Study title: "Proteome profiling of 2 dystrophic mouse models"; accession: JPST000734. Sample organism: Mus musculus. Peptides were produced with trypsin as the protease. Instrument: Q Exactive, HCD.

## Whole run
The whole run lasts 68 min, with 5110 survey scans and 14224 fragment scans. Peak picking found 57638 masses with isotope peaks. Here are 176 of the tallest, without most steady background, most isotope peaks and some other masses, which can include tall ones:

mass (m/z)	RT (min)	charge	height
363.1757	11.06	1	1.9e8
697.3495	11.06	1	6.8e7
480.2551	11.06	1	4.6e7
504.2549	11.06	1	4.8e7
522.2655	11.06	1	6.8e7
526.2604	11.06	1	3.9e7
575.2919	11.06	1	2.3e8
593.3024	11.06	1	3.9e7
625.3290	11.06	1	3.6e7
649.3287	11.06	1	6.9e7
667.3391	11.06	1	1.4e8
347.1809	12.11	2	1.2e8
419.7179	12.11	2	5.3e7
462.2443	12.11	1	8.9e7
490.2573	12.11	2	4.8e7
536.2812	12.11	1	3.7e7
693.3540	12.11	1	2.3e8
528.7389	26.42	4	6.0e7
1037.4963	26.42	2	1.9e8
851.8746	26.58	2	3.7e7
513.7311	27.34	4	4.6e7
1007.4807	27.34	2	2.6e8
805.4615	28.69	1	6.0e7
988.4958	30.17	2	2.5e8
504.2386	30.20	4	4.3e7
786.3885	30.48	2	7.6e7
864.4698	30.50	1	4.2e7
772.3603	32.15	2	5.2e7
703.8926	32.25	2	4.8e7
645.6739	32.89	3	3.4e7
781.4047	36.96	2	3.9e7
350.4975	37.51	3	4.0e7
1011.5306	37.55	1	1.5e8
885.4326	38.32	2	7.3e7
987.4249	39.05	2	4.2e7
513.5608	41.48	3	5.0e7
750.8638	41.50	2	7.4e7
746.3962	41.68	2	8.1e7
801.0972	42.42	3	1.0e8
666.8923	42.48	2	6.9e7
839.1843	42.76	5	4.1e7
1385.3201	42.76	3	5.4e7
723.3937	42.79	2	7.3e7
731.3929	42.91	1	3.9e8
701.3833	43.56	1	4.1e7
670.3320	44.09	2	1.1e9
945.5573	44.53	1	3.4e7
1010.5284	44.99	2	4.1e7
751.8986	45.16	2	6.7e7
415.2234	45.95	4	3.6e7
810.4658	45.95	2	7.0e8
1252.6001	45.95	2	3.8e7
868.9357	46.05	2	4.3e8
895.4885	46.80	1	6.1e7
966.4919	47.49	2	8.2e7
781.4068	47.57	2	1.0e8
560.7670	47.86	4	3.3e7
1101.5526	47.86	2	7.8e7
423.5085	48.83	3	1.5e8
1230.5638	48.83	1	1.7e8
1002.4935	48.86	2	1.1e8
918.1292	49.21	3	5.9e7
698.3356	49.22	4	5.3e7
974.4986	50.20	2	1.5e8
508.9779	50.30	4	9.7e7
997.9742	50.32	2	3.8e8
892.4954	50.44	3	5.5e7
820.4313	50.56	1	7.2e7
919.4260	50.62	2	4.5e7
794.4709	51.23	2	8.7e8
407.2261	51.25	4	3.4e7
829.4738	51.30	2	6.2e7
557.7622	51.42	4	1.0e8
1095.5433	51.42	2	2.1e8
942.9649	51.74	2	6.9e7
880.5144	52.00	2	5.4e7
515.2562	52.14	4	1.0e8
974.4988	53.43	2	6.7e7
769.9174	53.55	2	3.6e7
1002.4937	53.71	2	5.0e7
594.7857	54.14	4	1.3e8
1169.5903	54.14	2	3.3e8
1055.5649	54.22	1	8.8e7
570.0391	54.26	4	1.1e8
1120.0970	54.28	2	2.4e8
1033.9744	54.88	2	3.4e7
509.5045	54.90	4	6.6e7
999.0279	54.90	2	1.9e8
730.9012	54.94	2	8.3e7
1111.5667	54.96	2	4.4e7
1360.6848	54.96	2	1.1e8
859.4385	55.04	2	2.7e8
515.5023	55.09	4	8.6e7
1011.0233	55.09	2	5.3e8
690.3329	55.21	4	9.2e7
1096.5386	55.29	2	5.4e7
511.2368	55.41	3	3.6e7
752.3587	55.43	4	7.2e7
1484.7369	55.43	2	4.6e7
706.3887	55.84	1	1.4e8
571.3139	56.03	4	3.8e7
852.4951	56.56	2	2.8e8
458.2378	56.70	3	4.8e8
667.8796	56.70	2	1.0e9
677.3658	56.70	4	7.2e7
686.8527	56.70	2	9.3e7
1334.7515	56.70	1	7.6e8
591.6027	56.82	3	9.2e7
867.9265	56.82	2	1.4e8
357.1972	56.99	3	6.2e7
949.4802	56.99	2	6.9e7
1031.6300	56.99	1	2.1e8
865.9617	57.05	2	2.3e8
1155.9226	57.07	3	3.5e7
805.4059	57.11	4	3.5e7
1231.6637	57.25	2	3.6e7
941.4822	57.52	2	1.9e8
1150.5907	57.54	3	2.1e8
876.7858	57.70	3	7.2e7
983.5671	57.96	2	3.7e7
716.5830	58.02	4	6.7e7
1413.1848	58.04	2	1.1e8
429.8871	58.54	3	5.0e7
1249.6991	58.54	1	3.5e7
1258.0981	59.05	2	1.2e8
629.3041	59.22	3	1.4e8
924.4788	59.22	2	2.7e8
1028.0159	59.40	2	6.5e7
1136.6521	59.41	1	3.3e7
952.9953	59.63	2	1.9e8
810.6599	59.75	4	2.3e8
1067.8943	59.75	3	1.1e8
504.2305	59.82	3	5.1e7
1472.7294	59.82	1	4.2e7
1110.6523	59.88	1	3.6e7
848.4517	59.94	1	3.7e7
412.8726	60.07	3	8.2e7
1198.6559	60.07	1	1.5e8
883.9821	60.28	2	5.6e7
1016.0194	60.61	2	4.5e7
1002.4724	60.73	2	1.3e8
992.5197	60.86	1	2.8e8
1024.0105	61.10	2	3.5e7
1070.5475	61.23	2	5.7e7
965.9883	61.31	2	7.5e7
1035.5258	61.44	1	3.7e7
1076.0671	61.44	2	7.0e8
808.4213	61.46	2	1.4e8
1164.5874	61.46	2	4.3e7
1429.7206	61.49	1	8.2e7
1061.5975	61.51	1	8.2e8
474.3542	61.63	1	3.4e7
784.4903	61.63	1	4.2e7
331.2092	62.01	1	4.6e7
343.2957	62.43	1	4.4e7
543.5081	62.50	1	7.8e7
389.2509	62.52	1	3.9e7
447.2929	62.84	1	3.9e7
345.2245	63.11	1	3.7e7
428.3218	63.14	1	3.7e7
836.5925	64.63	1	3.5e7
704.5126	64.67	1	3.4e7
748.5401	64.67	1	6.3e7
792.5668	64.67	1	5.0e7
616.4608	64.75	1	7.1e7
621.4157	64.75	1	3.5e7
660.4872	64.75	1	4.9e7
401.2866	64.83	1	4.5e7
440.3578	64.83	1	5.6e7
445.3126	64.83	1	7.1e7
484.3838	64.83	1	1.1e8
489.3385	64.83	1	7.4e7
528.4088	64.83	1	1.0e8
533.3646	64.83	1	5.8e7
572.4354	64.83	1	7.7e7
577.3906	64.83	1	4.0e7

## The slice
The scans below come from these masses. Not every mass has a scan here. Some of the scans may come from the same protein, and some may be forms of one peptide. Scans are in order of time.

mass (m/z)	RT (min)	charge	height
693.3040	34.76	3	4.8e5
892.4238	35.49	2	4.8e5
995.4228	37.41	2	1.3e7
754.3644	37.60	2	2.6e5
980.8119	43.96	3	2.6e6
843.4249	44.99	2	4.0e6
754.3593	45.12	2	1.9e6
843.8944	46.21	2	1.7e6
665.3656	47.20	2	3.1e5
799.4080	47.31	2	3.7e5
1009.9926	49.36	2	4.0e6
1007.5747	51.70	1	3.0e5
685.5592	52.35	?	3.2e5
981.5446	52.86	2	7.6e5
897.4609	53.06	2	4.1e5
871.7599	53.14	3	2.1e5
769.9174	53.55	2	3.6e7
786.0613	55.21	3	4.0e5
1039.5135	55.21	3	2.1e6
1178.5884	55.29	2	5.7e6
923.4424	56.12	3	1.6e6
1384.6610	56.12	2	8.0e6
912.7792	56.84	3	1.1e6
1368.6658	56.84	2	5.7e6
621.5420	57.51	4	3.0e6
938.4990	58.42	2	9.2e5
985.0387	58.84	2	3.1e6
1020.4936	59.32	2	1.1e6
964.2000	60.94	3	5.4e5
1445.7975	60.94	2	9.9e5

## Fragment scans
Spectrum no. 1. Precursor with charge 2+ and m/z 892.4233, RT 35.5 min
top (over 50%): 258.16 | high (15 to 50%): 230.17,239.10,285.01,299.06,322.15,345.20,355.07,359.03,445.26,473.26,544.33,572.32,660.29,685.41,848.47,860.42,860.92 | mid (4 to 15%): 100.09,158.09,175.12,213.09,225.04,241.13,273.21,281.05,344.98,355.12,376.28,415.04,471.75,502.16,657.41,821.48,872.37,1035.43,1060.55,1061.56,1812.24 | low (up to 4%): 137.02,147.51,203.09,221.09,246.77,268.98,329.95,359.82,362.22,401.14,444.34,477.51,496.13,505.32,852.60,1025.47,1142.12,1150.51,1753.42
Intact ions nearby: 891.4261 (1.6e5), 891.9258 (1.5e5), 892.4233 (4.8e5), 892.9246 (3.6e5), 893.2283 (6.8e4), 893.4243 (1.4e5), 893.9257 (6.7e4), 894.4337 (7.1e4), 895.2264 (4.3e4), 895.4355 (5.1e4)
Peak labels: {"175.12": "y1 +R", "322.15": "y2 +M(+15.99)", "345.20": "b1 +(+229.16)-D", "473.26": "b2 +Q", "572.32": "b3 +V", "685.41": "b4 +I", "848.47": "b5 +Y", "1060.55": "b7 +PD", "158.09": "y1-NH3", "258.16": "y2-CH4SO", "660.29": "y6-CH4SO", "872.37": "y8-CH4SO", "1035.43": "y9-CH4SO", "445.26": "a2", "544.33": "a3", "657.41": "a4", "860.42": "p-CH4SO++", "230.17": "cleaved tag", "860.92": "p-CH4SO++ iso1", "1061.56": "b7 iso1"}
Rank 1: (+229.16)-DQVIYPDSAEDM(+15.99)R - confident, 99%

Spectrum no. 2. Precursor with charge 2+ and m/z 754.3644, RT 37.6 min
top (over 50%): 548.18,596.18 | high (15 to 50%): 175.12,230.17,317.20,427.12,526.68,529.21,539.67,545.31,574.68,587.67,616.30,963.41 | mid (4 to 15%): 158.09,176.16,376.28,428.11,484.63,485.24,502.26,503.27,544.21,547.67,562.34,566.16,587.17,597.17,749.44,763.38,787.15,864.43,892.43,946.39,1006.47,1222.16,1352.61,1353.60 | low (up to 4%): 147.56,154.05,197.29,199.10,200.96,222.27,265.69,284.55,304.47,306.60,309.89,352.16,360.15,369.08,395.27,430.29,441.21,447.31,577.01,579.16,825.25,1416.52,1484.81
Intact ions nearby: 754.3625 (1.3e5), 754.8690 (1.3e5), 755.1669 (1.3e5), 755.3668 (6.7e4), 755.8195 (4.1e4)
Peak labels: {"175.12": "y1 +R", "502.26": "y4 +PTE", "616.30": "y5 +N", "963.41": "y7 +W(+31.99)E", "317.20": "b1 +(+229.16)-S", "430.29": "b2 +L", "545.31": "b3 +D", "763.38": "b4 +W(+31.99)", "892.43": "b5 +E", "1006.47": "b6 +N", "158.09": "y1-NH3", "485.24": "y4-NH3", "946.39": "y7-NH3", "864.43": "a5", "230.17": "cleaved tag"}
Rank 1: (+229.16)-SLDW(+31.99)ENPTER - probable, 90%

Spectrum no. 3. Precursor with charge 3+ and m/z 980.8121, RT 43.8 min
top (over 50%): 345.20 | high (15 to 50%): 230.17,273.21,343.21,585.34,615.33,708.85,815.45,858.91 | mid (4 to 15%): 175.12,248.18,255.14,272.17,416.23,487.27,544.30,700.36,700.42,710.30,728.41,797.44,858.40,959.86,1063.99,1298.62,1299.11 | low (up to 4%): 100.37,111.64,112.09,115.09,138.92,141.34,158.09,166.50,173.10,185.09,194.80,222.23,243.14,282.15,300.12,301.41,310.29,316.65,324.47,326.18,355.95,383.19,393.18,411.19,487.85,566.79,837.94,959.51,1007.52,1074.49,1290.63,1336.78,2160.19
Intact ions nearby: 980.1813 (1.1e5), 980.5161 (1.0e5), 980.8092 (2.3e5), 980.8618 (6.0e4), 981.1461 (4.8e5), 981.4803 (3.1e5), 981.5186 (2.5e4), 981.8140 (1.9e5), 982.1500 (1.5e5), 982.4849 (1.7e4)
Peak labels: {"175.12": "y1 +R", "272.17": "y2 +P", "343.21": "y3 +A", "585.34": "y5 +LE", "700.36": "y6 +D", "708.85": "y12++", "858.40": "y15++ +PSD", "1298.62": "y25++", "345.20": "b1 +(+229.16)-N(+0.98)", "416.23": "b2 +A", "487.27": "b3 +A", "544.30": "b4 +G", "615.33": "b5 +A", "728.41": "b6 +I", "815.45": "b7 +S", "158.09": "y1-NH3", "255.14": "y2-NH3", "326.18": "y3-NH3", "797.44": "b7-H2O", "700.42": "a6", "185.09": "internal-SP", "300.12": "internal-PSD", "411.19": "internal-PPSE", "112.09": "Imm-R-NH3", "230.17": "cleaved tag", "858.91": "y15++ iso1", "1299.11": "y25++ iso1"}
Rank 1: (+229.16)-N(+0.98)AAGAISPPSEPSDAITC(+57.02)RDDLEAPR - confident, 99%

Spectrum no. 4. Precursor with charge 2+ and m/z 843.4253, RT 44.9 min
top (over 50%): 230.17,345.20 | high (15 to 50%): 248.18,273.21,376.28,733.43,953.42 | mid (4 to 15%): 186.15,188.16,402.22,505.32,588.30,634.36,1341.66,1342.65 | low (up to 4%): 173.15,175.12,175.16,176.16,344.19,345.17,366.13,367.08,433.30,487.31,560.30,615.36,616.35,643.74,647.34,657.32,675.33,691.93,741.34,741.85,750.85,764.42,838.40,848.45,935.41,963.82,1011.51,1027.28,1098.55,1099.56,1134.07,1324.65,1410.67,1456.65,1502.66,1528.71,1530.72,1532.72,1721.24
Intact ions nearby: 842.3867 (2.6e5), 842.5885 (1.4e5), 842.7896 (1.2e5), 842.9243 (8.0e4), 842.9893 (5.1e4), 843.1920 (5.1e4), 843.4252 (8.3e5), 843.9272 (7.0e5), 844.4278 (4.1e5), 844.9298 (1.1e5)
Peak labels: {"376.28": "y1 +K(+229.16)", "505.32": "y2 +E", "634.36": "y3 +E", "733.43": "y4 +V", "848.45": "y5 +D", "1011.51": "y6 +Y", "1098.55": "y7 +S", "1341.66": "y9 +GW", "345.20": "b1 +(+229.16)-N(+0.98)", "402.22": "b2 +G", "588.30": "b3 +W", "675.33": "b4 +S", "838.40": "b5 +Y", "953.42": "b6 +D", "487.31": "y2-H2O", "616.35": "y3-H2O", "657.32": "b4-H2O", "935.41": "b6-H2O", "560.30": "a3", "647.34": "a4", "366.13": "internal-SYD", "230.17": "cleaved tag", "1342.65": "y9 iso1"}
Rank 1: (+229.16)-N(+0.98)GWSYDVEEK(+229.16) - confident, 99%

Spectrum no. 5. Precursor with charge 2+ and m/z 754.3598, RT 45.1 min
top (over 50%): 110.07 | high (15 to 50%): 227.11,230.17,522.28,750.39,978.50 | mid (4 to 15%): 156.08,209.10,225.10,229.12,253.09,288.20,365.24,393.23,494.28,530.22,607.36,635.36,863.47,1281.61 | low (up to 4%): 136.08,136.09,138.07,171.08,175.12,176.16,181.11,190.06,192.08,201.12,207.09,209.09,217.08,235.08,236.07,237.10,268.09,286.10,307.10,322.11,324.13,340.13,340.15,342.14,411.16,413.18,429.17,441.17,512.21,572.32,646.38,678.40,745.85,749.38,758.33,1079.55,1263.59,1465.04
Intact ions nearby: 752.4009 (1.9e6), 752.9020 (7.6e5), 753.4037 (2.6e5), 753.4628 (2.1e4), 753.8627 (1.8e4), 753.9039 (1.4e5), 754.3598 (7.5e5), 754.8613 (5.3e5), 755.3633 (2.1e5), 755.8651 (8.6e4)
Peak labels: {"227.11": "y2 +HA", "342.14": "y3 +D", "429.17": "y4 +S", "530.22": "y5 +T", "758.33": "y7 +LD", "393.23": "b1 +(+229.16)-Y", "522.28": "b2 +E", "635.36": "b3 +I", "750.39": "b4 +D", "863.47": "b5 +L", "978.50": "b6 +D", "1079.55": "b7 +T", "1281.61": "b9 +SD", "209.10": "y2-H2O", "324.13": "y3-H2O", "411.16": "y4-H2O", "512.21": "y5-H2O", "1263.59": "b9-H2O", "365.24": "a1", "494.28": "a2", "607.36": "a3", "745.85": "p-NH3++", "201.12": "internal-ID-CO", "217.08": "internal-DT", "225.10": "internal-DH-CO", "229.12": "internal-ID", "253.09": "internal-DH", "322.11": "internal-SDH-H2O", "340.13": "internal-SDH", "441.17": "internal-TSDH", "110.07": "Imm-H", "136.08": "Imm-Y", "230.17": "cleaved tag"}
Rank 1: (+229.16)-YEIDLDTSDHA - confident, 99%

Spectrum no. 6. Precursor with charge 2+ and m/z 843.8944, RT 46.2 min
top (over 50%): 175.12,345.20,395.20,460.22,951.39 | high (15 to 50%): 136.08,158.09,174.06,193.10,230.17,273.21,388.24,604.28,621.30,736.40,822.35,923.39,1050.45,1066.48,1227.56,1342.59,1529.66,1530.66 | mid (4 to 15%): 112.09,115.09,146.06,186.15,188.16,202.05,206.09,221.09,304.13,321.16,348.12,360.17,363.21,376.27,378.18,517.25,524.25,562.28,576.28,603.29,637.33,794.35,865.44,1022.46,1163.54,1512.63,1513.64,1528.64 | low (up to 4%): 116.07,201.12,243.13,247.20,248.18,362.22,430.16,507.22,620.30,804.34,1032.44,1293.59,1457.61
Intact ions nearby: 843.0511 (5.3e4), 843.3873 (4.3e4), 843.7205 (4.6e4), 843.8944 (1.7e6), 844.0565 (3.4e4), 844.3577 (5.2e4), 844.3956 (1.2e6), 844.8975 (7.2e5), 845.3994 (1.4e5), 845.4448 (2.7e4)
Peak labels: {"175.12": "y1 +R", "395.20": "y3 +GY", "524.25": "y4 +E", "637.33": "y5 +I", "736.40": "y6 +V", "865.44": "y7 +E", "1227.56": "y10 +GSW(+31.99)", "1342.59": "y11 +D", "345.20": "b1 +(+229.16)-D", "460.22": "b2 +D", "517.25": "b3 +G", "604.28": "b4 +S", "822.35": "b5 +W(+31.99)", "951.39": "b6 +E", "1050.45": "b7 +V", "1163.54": "b8 +I", "158.09": "y1-NH3", "321.16": "y2-NH3", "378.18": "y3-NH3", "507.22": "y4-NH3", "620.30": "y5-NH3", "1066.48": "y8-NH3", "804.34": "b5-H2O", "576.28": "a4", "794.35": "a5", "923.39": "a6", "1022.46": "a7", "193.10": "internal-GY-CO", "221.09": "internal-GY", "243.13": "internal-IE", "348.12": "internal-W(+31.99)E", "112.09": "Imm-R-NH3", "136.08": "Imm-Y", "230.17": "cleaved tag"}
Rank 1: (+229.16)-DDGSW(+31.99)EVIEGYR - probable, 90%

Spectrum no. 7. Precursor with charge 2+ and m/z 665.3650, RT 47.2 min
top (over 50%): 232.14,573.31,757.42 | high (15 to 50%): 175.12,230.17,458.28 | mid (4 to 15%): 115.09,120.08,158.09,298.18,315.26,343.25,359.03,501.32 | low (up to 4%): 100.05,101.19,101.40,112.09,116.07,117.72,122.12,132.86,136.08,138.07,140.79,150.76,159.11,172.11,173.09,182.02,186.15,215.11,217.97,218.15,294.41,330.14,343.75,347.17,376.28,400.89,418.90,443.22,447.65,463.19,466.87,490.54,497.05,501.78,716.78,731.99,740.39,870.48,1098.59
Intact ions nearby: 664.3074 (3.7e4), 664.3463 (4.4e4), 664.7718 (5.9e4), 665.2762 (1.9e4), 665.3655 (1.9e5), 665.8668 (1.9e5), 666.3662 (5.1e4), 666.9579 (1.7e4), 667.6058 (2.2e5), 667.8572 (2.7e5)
Peak labels: {"175.12": "y1 +R", "232.14": "y2 +G", "347.17": "y3 +D", "757.42": "y7", "343.25": "b1 +(+229.16)-L", "458.28": "b2 +D", "573.31": "b3 +D", "870.48": "b6 +PSL", "1098.59": "b8 +LD", "158.09": "y1-NH3", "215.11": "y2-NH3", "330.14": "y3-NH3", "443.22": "y4-NH3", "740.39": "y7-NH3", "315.26": "a1", "298.18": "internal-PSL", "112.09": "Imm-R-NH3", "230.17": "cleaved tag"}
Rank 1: (+229.16)-LDDPSLLDGR - confident, 99%

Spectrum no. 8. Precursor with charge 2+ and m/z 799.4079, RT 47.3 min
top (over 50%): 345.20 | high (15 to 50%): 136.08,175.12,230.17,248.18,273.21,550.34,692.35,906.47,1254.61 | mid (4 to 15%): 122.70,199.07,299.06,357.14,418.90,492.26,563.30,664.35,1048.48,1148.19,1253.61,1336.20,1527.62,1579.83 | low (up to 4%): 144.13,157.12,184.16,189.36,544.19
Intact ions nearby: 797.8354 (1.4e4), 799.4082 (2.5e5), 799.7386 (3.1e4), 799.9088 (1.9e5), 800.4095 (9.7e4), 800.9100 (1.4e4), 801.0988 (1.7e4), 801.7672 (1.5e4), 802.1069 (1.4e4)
Peak labels: {"175.12": "y1 +R", "550.34": "y4 +VYL", "906.47": "y8", "1253.61": "y11 +FAE", "345.20": "b1 +(+229.16)-N(+0.98)", "492.26": "b2 +F", "563.30": "b3 +A", "692.35": "b4 +E", "1048.48": "b8", "664.35": "a4", "357.14": "internal-PGSD", "136.08": "Imm-Y", "230.17": "cleaved tag"}
Rank 1: (+229.16)-N(+0.98)FAEPGSDVYLR - confident, 99%

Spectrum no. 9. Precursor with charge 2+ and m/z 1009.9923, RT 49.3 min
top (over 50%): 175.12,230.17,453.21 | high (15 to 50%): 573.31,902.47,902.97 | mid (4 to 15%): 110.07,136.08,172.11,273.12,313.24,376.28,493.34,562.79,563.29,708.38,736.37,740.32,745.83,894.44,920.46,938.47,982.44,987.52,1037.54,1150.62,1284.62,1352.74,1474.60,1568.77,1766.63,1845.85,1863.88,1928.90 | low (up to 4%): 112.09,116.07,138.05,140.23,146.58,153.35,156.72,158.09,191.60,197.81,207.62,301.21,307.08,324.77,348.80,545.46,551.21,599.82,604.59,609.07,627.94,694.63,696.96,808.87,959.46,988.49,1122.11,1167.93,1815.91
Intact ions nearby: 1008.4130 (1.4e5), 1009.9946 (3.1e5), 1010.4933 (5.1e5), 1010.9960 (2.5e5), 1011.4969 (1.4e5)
Peak labels: {"175.12": "y1 +R", "453.21": "y3 +YD", "740.32": "y6 +TAD", "982.44": "y8 +LE", "573.31": "b2 +(+229.16)-DK(+100.02)", "736.37": "b3 +Y", "938.47": "b5 +TT", "1037.54": "b6 +V", "1150.62": "b7 +L", "158.09": "y1-NH3", "273.12": "y2-NH3", "551.21": "y4-NH3", "920.46": "b5-H2O", "708.38": "a3", "112.09": "Imm-R-NH3", "136.08": "Imm-Y", "230.17": "cleaved tag"}
Rank 1: (+229.16)-DK(+100.02)YTTVLETADYDR - probable, 90%

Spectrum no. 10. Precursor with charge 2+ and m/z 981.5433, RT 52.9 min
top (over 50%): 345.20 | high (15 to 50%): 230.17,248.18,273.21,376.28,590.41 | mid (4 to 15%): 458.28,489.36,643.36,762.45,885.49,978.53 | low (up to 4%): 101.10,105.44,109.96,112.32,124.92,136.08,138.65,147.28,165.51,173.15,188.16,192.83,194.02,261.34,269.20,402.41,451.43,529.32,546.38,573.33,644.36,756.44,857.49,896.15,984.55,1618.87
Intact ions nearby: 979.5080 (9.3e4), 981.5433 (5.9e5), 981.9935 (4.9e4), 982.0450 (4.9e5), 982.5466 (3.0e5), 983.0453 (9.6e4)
Peak labels: {"376.28": "y1 +K(+229.16)", "489.36": "y2 +I", "590.41": "y3 +T", "762.45": "y5 +GD", "978.53": "y7 +SE", "345.20": "b1 +(+229.16)-N(+0.98)", "458.28": "b2 +L", "529.32": "b3 +A", "643.36": "b4 +N", "756.44": "b5 +L", "885.49": "b6 +E", "984.55": "b7 +V", "857.49": "a6", "230.17": "cleaved tag"}
Rank 1: (+229.16)-N(+0.98)LANLEVSEGDTIK(+229.16) - confident, 99%

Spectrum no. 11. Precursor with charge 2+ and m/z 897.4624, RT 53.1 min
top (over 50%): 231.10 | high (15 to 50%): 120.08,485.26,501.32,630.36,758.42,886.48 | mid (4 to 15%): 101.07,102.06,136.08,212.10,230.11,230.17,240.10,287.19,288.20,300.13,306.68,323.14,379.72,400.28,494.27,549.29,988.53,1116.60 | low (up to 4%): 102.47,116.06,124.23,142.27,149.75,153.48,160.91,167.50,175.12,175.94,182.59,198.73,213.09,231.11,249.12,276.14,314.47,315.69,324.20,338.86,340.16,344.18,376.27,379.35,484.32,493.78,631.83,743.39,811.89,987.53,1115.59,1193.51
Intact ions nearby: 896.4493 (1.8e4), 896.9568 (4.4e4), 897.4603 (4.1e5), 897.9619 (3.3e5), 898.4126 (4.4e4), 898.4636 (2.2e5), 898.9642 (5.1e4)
Peak labels: {"231.10": "y2 +PD", "344.18": "y3 +L", "287.19": "b1 +(+229.16)-G", "400.28": "b2 +L", "501.32": "b3 +T", "630.36": "b4 +E", "758.42": "b5 +Q", "886.48": "b6 +Q", "987.53": "b7 +T", "1115.59": "b8 +Q", "213.09": "y2-H2O", "212.10": "internal-QT-H2O", "230.11": "internal-QT", "249.12": "internal-FT", "276.14": "internal-QF", "101.07": "Imm-Q", "102.06": "Imm-E", "120.08": "Imm-F", "230.17": "cleaved tag"}
Rank 1: (+229.16)-GLTEQQTQFTSLPD - confident, 99%

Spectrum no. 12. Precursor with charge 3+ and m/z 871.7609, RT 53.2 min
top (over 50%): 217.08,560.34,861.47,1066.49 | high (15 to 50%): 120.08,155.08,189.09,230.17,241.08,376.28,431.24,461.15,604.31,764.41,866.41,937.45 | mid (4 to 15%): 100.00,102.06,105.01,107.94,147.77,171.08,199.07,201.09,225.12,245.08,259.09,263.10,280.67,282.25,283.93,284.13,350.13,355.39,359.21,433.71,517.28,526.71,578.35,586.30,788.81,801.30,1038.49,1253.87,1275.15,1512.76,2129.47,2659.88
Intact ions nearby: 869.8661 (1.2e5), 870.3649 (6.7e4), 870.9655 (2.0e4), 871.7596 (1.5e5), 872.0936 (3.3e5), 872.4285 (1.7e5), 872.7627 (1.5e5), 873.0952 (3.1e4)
Peak labels: {"376.28": "y1 +K(+229.16)", "578.35": "y2 +W(+15.99)", "764.41": "y4 +GE", "861.47": "y5 +P", "431.24": "y5++", "359.21": "b1 +(+229.16)-E", "517.28": "b3 +SA", "604.31": "b4 +S", "866.41": "b6 +FD", "937.45": "b7 +A", "1066.49": "b8 +E", "560.34": "y2-H2O", "586.30": "b4-H2O", "1038.49": "a8", "155.08": "internal-PG", "189.09": "internal-SE-CO", "199.07": "internal-SE-H2O", "201.09": "internal-AE", "217.08": "internal-SE", "241.08": "internal-EE-H2O", "245.08": "internal-ED", "259.09": "internal-EE", "263.10": "internal-FD", "284.13": "internal-PGE", "350.13": "internal-SFD", "461.15": "internal-SEED", "102.06": "Imm-E", "120.08": "Imm-F", "230.17": "cleaved tag"}
Rank 1: (+229.16)-ESASFDAEISEEDIPGEW(+15.99)K(+229.16) - probable, 90%

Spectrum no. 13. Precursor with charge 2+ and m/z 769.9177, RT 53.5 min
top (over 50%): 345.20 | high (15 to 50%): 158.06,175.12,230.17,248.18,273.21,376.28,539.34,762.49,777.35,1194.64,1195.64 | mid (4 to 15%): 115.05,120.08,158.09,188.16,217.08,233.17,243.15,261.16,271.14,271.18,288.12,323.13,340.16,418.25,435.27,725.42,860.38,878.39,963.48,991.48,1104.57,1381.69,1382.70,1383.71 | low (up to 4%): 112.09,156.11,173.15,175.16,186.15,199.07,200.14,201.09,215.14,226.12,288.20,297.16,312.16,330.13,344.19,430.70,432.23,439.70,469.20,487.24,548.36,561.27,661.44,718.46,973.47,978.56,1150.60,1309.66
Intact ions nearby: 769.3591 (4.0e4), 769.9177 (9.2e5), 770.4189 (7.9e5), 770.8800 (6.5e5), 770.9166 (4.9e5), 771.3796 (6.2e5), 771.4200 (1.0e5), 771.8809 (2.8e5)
Peak labels: {"175.12": "y1 +R", "288.20": "y2 +I", "435.27": "y3 +F", "548.36": "y4 +I", "661.44": "y5 +I", "762.49": "y6 +T", "978.56": "y8 +TD", "1194.64": "y10 +SE", "345.20": "b1 +(+229.16)-N(+0.98)", "432.23": "b2 +S", "561.27": "b3 +E", "777.35": "b5 +TD", "878.39": "b6 +T", "991.48": "b7 +I", "1104.57": "b8 +I", "158.09": "y1-NH3", "271.18": "y2-NH3", "418.25": "y3-NH3", "860.38": "b6-H2O", "973.47": "b7-H2O", "963.48": "a7", "199.07": "internal-SE-H2O", "215.14": "internal-TI", "217.08": "internal-SE", "233.17": "internal-IF-CO", "261.16": "internal-IF", "112.09": "Imm-R-NH3", "120.08": "Imm-F", "230.17": "cleaved tag", "1195.64": "y10 iso1"}
Rank 1: (+229.16)-N(+0.98)SETDTIIFIR - confident, 99%

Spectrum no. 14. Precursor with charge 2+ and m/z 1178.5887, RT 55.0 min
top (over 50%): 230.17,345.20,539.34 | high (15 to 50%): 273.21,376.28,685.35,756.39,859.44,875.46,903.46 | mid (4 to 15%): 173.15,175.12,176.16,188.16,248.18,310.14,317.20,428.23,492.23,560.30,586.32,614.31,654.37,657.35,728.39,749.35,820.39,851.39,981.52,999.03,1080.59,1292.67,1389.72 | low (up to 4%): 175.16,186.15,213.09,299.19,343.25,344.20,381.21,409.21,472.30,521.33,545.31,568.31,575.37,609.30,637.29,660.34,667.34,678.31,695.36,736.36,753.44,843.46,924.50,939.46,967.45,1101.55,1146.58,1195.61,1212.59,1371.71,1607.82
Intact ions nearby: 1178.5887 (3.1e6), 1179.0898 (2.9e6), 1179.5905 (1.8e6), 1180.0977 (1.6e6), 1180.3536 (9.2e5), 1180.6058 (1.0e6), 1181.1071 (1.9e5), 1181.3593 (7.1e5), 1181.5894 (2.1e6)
Peak labels: {"376.28": "y1 +K(+229.16)", "539.34": "y2 +Y", "654.37": "y3 +D", "753.44": "y4 +V", "924.50": "y6 +GN", "981.52": "y7 +G", "1080.59": "y8 +V", "1195.61": "y9 +D", "1292.67": "y10 +P", "1389.72": "y11 +P", "695.36": "y11++", "1607.82": "y13 +AF", "345.20": "b1 +(+229.16)-N(+0.98)", "492.23": "b2 +M(+15.99)", "678.31": "b3 +W", "749.35": "b4 +A", "820.39": "b5 +A", "967.45": "b6 +F", "521.33": "y2-H2O", "1371.71": "y11-H2O", "428.23": "b2-CH4SO", "614.31": "b3-CH4SO", "685.35": "b4-CH4SO", "756.39": "b5-CH4SO", "903.46": "b6-CH4SO", "1212.59": "b9-CH4SO", "317.20": "a1", "939.46": "a6", "1146.58": "p-CH4SO++", "213.09": "internal-PD", "310.14": "internal-PPD", "409.21": "internal-PPDV", "230.17": "cleaved tag"}
Rank 1: (+229.16)-N(+0.98)M(+15.99)WAAFPPDVGGNVDYK(+229.16) - confident, 98%

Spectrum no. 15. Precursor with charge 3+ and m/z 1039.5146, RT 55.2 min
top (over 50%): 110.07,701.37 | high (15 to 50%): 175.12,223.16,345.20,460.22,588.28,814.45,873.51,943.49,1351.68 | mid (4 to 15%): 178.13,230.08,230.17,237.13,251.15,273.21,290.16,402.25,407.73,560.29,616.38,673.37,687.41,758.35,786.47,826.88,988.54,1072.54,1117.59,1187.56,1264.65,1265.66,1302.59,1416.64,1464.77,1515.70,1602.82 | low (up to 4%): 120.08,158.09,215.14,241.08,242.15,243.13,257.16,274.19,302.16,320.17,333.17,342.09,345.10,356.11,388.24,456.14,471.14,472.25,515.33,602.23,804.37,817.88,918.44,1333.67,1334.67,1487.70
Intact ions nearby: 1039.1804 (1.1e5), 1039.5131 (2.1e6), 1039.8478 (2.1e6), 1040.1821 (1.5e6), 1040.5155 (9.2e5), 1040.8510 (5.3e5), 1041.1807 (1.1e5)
Peak labels: {"175.12": "y1 +R", "274.19": "y2 +V", "402.25": "y3 +Q", "515.33": "y4 +L", "616.38": "y5 +T", "687.41": "y6 +A", "873.51": "y8 +SV", "988.54": "y9 +D", "1117.59": "y10 +E", "1264.65": "y11 +F", "1351.68": "y12 +S", "1464.77": "y13 +I", "345.20": "b1 +(+229.16)-D", "460.22": "b2 +D", "588.28": "b3 +Q", "701.37": "b4 +I", "814.45": "b5 +L", "943.49": "b6 +E", "1072.54": "b7 +E", "1187.56": "b8 +N(+0.98)", "1302.59": "b9 +D", "1416.64": "b10 +N", "1515.70": "b11 +V", "826.88": "b12++ +H", "158.09": "y1-NH3", "257.16": "y2-NH3", "1333.67": "y12-H2O", "1334.67": "y12-NH3", "817.88": "b12-H2O++", "918.44": "b14-NH3++", "560.29": "a3", "673.37": "a4", "1487.70": "a11", "215.14": "internal-TL", "223.16": "internal-HI-CO", "230.08": "internal-DN", "237.13": "internal-VH", "242.15": "internal-QI", "243.13": "internal-LE", "251.15": "internal-HI", "345.10": "internal-N(+0.98)DN", "110.07": "Imm-H", "120.08": "Imm-F", "230.17": "cleaved tag", "1265.66": "y11 iso1"}
Rank 1: (+229.16)-DDQILEEN(+0.98)DNVHISFEDSVATLQVR - confident, 98%

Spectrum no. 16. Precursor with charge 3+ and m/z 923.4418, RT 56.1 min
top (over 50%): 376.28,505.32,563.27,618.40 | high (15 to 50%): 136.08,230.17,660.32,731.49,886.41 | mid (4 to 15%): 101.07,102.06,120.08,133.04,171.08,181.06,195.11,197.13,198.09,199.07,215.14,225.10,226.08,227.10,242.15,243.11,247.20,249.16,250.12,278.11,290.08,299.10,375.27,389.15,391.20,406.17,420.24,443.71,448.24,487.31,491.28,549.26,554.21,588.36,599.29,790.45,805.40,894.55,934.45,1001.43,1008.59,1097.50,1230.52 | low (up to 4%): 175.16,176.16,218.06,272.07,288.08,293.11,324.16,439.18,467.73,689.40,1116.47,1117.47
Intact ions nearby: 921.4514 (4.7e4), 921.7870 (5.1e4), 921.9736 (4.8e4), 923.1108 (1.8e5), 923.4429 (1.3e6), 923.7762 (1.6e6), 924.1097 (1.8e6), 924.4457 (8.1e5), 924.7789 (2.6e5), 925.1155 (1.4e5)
Peak labels: {"376.28": "y1 +K(+229.16)", "505.32": "y2 +E", "618.40": "y3 +L", "731.49": "y4 +I", "894.55": "y5 +Y", "1008.59": "y6 +N", "448.24": "b1 +(+229.16)-W(+31.99)", "563.27": "b2 +D", "660.32": "b3 +P", "886.41": "b5 +PE", "1001.43": "b6 +D", "1116.47": "b7 +D", "1230.52": "b9 +GG", "487.31": "y2-H2O", "420.24": "a1", "195.11": "internal-PP", "218.06": "internal-GC(+57.02)", "227.10": "internal-PE", "242.15": "internal-IQ", "243.11": "internal-QN", "250.12": "internal-NY-CO", "272.07": "internal-C(+57.02)E-H2O", "278.11": "internal-NY", "288.08": "internal-DDG", "290.08": "internal-C(+57.02)E", "324.16": "internal-PPE", "391.20": "internal-NYI", "406.17": "internal-QNY", "439.18": "internal-DPPE", "554.21": "internal-PPEDD", "101.07": "Imm-Q", "102.06": "Imm-E", "133.04": "Imm-C(cam)", "136.08": "Imm-Y", "230.17": "cleaved tag", "1117.47": "b7 iso1"}
Rank 1: (+229.16)-W(+31.99)DPPEDDGGC(+57.02)EIQNYILEK(+229.16) - probable, 90%

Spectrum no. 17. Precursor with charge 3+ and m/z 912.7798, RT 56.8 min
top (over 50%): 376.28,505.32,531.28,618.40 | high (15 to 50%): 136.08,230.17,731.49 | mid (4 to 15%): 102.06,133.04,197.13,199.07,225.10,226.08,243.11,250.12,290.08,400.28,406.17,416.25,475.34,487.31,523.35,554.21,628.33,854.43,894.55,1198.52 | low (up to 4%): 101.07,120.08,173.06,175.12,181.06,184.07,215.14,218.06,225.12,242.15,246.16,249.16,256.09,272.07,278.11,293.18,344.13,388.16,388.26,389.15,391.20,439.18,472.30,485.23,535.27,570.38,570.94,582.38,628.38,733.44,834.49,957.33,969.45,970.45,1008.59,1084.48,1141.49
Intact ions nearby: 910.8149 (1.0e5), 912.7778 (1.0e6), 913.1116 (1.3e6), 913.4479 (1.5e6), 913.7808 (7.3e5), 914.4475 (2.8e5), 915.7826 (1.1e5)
Compared with scan 16, the neutral mass is about 31.99 Da lighter. Recurring here: that scan's y1, y2, y3, y4, y5 and y6. Moved by the same mass: that scan's b1 to 416.25, b2 to 531.28, b3 to 628.33, b5 to 854.43, b6 to 969.45.
Peak labels: {"376.28": "y1 +K(+229.16)", "505.32": "y2 +E", "618.40": "y3 +L", "731.49": "y4 +I", "894.55": "y5 +Y", "1008.59": "y6 +N", "416.25": "b1 +(+229.16)-W", "531.28": "b2 +D", "628.33": "b3 +P", "854.43": "b5 +PE", "969.45": "b6 +D", "1084.48": "b7 +D", "1141.49": "b8 +G", "1198.52": "b9 +G", "487.31": "y2-H2O", "388.26": "a1", "173.06": "internal-DG", "218.06": "internal-GC(+57.02)", "242.15": "internal-IQ", "243.11": "internal-QN", "250.12": "internal-NY-CO", "272.07": "internal-C(+57.02)E-H2O", "278.11": "internal-NY", "290.08": "internal-C(+57.02)E", "391.20": "internal-NYI", "406.17": "internal-QNY", "439.18": "internal-DPPE", "554.21": "internal-PPEDD", "101.07": "Imm-Q", "102.06": "Imm-E", "133.04": "Imm-C(cam)", "136.08": "Imm-Y", "230.17": "cleaved tag"}
Rank 1: (+229.16)-WDPPEDDGGC(+57.02)EIQNYILEK(+229.16) - confident, 99%

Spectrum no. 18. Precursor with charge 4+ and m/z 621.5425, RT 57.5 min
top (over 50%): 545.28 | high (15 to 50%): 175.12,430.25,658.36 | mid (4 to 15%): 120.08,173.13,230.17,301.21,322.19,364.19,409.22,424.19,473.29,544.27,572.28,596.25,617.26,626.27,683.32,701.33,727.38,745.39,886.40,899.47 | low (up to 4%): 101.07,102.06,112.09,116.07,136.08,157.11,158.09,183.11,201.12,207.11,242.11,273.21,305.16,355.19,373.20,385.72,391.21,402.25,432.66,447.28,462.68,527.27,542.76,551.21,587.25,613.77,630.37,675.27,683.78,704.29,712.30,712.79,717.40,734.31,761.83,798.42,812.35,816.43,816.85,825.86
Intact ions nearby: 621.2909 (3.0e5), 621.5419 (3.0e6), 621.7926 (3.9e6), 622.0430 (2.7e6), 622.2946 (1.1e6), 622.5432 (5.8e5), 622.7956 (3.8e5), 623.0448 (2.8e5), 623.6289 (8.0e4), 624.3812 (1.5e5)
Peak labels: {"175.12": "y1 +R", "322.19": "y2 +F", "409.22": "y3 +S", "572.28": "y4 +Y", "701.33": "y5 +E", "886.40": "y7 +GQ", "683.78": "y11++", "734.31": "y12++ +T", "301.21": "b1 +(+229.16)-A", "430.25": "b2 +E", "545.28": "b3 +D", "658.36": "b4 +L", "745.39": "b5 +S", "816.43": "b6 +A", "157.11": "y1-H2O", "158.09": "y1-NH3", "305.16": "y2-NH3", "391.21": "y3-H2O", "683.32": "y5-H2O", "812.35": "y6-NH3", "675.27": "y11-NH3++", "825.86": "y14-NH3++", "527.27": "b3-H2O", "727.38": "b5-H2O", "798.42": "b6-H2O", "899.47": "b7-H2O", "273.21": "a1", "402.25": "a2", "630.37": "a4", "717.40": "a5", "173.13": "internal-LS-CO", "183.11": "internal-LS-H2O", "201.12": "internal-LS", "101.07": "Imm-Q", "102.06": "Imm-E", "112.09": "Imm-R-NH3", "120.08": "Imm-F", "136.08": "Imm-Y", "230.17": "cleaved tag"}
Rank 1: (+229.16)-AEDLSATVTDVVEGQEYSFR plus a calcium ion in place of two protons (+37.947 Da), site not determined - probable, 90%

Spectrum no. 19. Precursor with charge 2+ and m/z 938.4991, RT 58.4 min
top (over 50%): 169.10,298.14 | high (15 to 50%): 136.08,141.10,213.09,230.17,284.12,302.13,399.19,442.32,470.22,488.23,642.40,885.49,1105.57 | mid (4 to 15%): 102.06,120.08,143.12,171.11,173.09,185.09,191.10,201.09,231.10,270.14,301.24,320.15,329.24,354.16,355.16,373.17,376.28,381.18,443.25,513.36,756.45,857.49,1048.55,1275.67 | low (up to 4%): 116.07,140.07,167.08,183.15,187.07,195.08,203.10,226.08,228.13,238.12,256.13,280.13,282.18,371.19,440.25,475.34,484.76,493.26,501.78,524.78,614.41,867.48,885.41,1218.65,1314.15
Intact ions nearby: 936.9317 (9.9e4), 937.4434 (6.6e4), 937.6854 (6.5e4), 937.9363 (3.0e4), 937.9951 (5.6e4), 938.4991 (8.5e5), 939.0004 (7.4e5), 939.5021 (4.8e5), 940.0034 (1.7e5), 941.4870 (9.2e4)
Peak labels: {"191.10": "y2 +TA", "320.15": "y3 +E", "488.23": "y5 +PA", "329.24": "b1 +(+229.16)-V", "442.32": "b2 +L", "513.36": "b3 +A", "642.40": "b4 +E", "756.45": "b5 +N", "885.49": "b6 +E", "1048.55": "b7 +Y", "1105.57": "b8 +G", "1218.65": "b9 +I", "1275.67": "b10 +G", "173.09": "y2-H2O", "302.13": "y3-H2O", "373.17": "y4-H2O", "470.22": "y5-H2O", "867.48": "b6-H2O", "301.24": "a1", "614.41": "a4", "857.49": "a6", "228.13": "internal-GIG", "280.13": "internal-PAE-H2O", "282.18": "internal-LPA", "298.14": "internal-PAE", "399.19": "internal-PAET", "102.06": "Imm-E", "136.08": "Imm-Y", "230.17": "cleaved tag"}
Rank 1: (+229.16)-VLAENEYGIGLPAETA - confident, 99%

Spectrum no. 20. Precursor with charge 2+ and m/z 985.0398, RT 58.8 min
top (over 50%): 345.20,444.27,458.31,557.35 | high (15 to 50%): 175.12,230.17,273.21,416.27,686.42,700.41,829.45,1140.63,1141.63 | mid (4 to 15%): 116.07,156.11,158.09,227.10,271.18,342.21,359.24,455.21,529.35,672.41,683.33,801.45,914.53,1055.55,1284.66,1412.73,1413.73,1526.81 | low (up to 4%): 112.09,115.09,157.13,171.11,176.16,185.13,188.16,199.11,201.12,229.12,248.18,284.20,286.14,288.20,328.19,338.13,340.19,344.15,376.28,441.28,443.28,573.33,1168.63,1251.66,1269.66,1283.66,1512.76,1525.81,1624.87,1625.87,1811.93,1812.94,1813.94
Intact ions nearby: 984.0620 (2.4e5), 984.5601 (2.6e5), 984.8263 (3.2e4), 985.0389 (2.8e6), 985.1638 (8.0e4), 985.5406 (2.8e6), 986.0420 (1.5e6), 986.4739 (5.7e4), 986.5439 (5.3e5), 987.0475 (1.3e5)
Peak labels: {"175.12": "y1 +R", "288.20": "y2 +L", "359.24": "y3 +A", "458.31": "y4 +V", "573.33": "y5 +D", "686.42": "y6 +L", "801.45": "y7 +D", "914.53": "y8 +I", "1140.63": "y10 +PE", "1269.66": "y11 +E", "1412.73": "y12 +E(+14.02)", "1525.81": "y13 +L", "1624.87": "y14 +V", "345.20": "b1 +(+229.16)-D", "444.27": "b2 +V", "557.35": "b3 +L", "700.41": "b4 +E(+14.02)", "829.45": "b5 +E", "1055.55": "b7 +PE", "1168.63": "b8 +I", "1283.66": "b9 +D", "158.09": "y1-NH3", "271.18": "y2-NH3", "342.21": "y3-NH3", "441.28": "y4-NH3", "1251.66": "y11-H2O", "416.27": "a2", "529.35": "a3", "672.41": "a4", "157.13": "internal-AL-CO", "171.11": "internal-VA", "185.13": "internal-AL", "199.11": "internal-EP-CO", "201.12": "internal-ID-CO", "227.10": "internal-EP", "229.12": "internal-ID", "284.20": "internal-VAL", "286.14": "internal-DVA", "328.19": "internal-LDV", "340.19": "internal-PEI", "344.15": "internal-DLD", "455.21": "internal-PEID", "683.33": "internal-PEIDLD", "112.09": "Imm-R-NH3", "230.17": "cleaved tag", "1141.63": "y10 iso1", "1284.66": "b9 iso1", "1413.73": "y12 iso1", "1625.87": "y14 iso1"}
Rank 1: (+229.16)-DVLE(+14.02)EPEIDLDVALR - probable, 90%

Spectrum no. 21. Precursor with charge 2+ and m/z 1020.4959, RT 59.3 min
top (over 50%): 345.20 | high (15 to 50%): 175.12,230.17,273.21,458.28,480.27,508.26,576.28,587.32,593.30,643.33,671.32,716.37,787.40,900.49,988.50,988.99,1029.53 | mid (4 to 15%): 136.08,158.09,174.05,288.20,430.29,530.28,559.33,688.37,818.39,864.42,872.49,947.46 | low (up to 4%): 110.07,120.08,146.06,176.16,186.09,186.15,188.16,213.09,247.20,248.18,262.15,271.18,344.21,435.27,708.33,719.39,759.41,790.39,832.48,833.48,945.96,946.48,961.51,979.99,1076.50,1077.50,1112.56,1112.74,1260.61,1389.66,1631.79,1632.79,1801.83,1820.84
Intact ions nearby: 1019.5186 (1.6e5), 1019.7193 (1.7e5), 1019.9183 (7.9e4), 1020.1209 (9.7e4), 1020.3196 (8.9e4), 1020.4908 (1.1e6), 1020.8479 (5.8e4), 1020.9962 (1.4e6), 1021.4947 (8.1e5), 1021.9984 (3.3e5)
Peak labels: {"175.12": "y1 +R", "288.20": "y2 +L", "593.30": "y4 +W(+31.99)S", "708.33": "y5 +D", "864.42": "y7 +GV", "345.20": "b1 +(+229.16)-D", "458.28": "b2 +L", "587.32": "b3 +E", "716.37": "b4 +E", "787.40": "b5 +A", "900.49": "b6 +L", "1029.53": "b7 +E", "158.09": "y1-NH3", "271.18": "y2-NH3", "576.28": "y4-NH3", "947.46": "y8-CH4SO", "1076.50": "y9-CH4SO", "1389.66": "y12-CH4SO", "1631.79": "y14-CH4SO", "1112.56": "b8-CH4SO", "430.29": "a2", "559.33": "a3", "688.37": "a4", "759.41": "a5", "872.49": "a6", "988.50": "p-CH4SO++", "230.17": "cleaved tag", "988.99": "p-CH4SO++ iso1", "1077.50": "y9-CH4SO iso1", "1632.79": "y14-CH4SO iso1"}
Rank 1: (+229.16)-DLEEALEM(+15.99)GVDW(+31.99)SLR - probable, 90%

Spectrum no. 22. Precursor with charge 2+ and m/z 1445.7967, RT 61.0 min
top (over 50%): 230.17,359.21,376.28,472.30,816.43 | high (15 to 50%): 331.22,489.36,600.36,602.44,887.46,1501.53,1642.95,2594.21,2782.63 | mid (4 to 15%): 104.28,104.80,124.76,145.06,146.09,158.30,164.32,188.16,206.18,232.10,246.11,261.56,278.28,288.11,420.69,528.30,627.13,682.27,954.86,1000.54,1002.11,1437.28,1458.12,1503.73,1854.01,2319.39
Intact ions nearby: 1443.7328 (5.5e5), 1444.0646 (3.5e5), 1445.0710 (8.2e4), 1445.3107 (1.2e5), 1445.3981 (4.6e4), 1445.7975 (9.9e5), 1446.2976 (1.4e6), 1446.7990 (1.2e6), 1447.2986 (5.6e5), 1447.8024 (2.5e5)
Peak labels: {"376.28": "y1 +K(+229.16)", "489.36": "y2 +I", "602.44": "y3 +L", "359.21": "b1 +(+229.16)-E", "472.30": "b2 +L", "600.36": "b3 +Q", "816.43": "b5 +TN(+0.98)", "887.46": "b6 +A", "331.22": "a1", "1437.28": "p-NH3++", "230.17": "cleaved tag"}
Rank 1: (+229.16)-ELQTN(+0.98)ALVC(+57.02)VENSTDLASILIK(+229.16) - probable, 85%

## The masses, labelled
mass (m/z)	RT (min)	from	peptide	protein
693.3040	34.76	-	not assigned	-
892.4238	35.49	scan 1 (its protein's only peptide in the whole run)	(+229.16)-DQVIYPDSAEDM(+15.99)R	Abcd1 (rests on one peptide)
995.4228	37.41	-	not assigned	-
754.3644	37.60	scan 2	(+229.16)-SLDW(+31.99)ENPTER	Agl
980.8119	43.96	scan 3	(+229.16)-N(+0.98)AAGAISPPSEPSDAITC(+57.02)RDDLEAPR	Ttn
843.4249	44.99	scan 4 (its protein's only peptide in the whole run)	(+229.16)-N(+0.98)GWSYDVEEK(+229.16)	Ndufs4 (rests on one peptide)
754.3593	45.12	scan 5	(+229.16)-YEIDLDTSDHA	Pfkm
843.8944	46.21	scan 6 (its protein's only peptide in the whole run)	(+229.16)-DDGSW(+31.99)EVIEGYR	Glud1 (rests on one peptide)
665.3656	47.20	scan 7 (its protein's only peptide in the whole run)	(+229.16)-LDDPSLLDGR	Pnpla7 (rests on one peptide)
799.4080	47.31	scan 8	(+229.16)-N(+0.98)FAEPGSDVYLR	Agl
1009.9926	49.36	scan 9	(+229.16)-DK(+100.02)YTTVLETADYDR	Neb
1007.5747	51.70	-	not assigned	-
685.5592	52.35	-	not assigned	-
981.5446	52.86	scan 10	(+229.16)-N(+0.98)LANLEVSEGDTIK(+229.16)	Ttn
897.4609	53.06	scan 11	(+229.16)-GLTEQQTQFTSLPD	Neb
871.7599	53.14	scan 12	(+229.16)-ESASFDAEISEEDIPGEW(+15.99)K(+229.16)	Ttn
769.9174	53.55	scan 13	(+229.16)-N(+0.98)SETDTIIFIR	Mybpc1
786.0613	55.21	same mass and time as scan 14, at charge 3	(+229.16)-N(+0.98)M(+15.99)WAAFPPDVGGNVDYK(+229.16)	Myl11
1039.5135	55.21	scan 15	(+229.16)-DDQILEEN(+0.98)DNVHISFEDSVATLQVR	Ttn
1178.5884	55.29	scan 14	(+229.16)-N(+0.98)M(+15.99)WAAFPPDVGGNVDYK(+229.16)	Myl11
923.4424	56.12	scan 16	(+229.16)-W(+31.99)DPPEDDGGC(+57.02)EIQNYILEK(+229.16)	Ttn
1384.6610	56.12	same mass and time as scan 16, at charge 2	(+229.16)-W(+31.99)DPPEDDGGC(+57.02)EIQNYILEK(+229.16)	Ttn
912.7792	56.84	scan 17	(+229.16)-WDPPEDDGGC(+57.02)EIQNYILEK(+229.16)	Ttn
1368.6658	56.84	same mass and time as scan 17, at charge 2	(+229.16)-WDPPEDDGGC(+57.02)EIQNYILEK(+229.16)	Ttn
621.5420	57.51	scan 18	(+229.16)-AEDLSATVTDVVEGQEYSFR, carrying a calcium ion in place of two protons (+37.947 Da) at an undetermined site	Ttn
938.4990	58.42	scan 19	(+229.16)-VLAENEYGIGLPAETA	Ttn
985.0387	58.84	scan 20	(+229.16)-DVLE(+14.02)EPEIDLDVALR	Ttn
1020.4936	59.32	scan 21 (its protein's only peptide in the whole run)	(+229.16)-DLEEALEM(+15.99)GVDW(+31.99)SLR	Rtcb (rests on one peptide)
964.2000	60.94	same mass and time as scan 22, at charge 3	(+229.16)-ELQTN(+0.98)ALVC(+57.02)VENSTDLASILIK(+229.16)	Ttn
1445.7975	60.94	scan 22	(+229.16)-ELQTN(+0.98)ALVC(+57.02)VENSTDLASILIK(+229.16)	Ttn

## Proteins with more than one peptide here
- Scans 2 and 8: 2 peptides of Glycogen debranching enzyme (Agl, F8VPN4). These scans cover residues 64-73 and 470-481 of its 1532 residues.
- Scans 3, 10, 12, 15, 16, 17, 18, 19, 20 and 22: 9 peptides of Titin (Ttn, A2ASS6). These scans cover residues 5972-5996, 13201-13219, 14257-14270, 15034-15053, 20106-20124, 23224-23249, 23814-23829, 28701-28722 and 29053-29067 of its 35213 residues.
- Scans 9 and 11: 2 peptides of Nebulin (Neb, A0A571BF58). These scans cover residues 240-253 and 5402-5415 of its 7523 residues.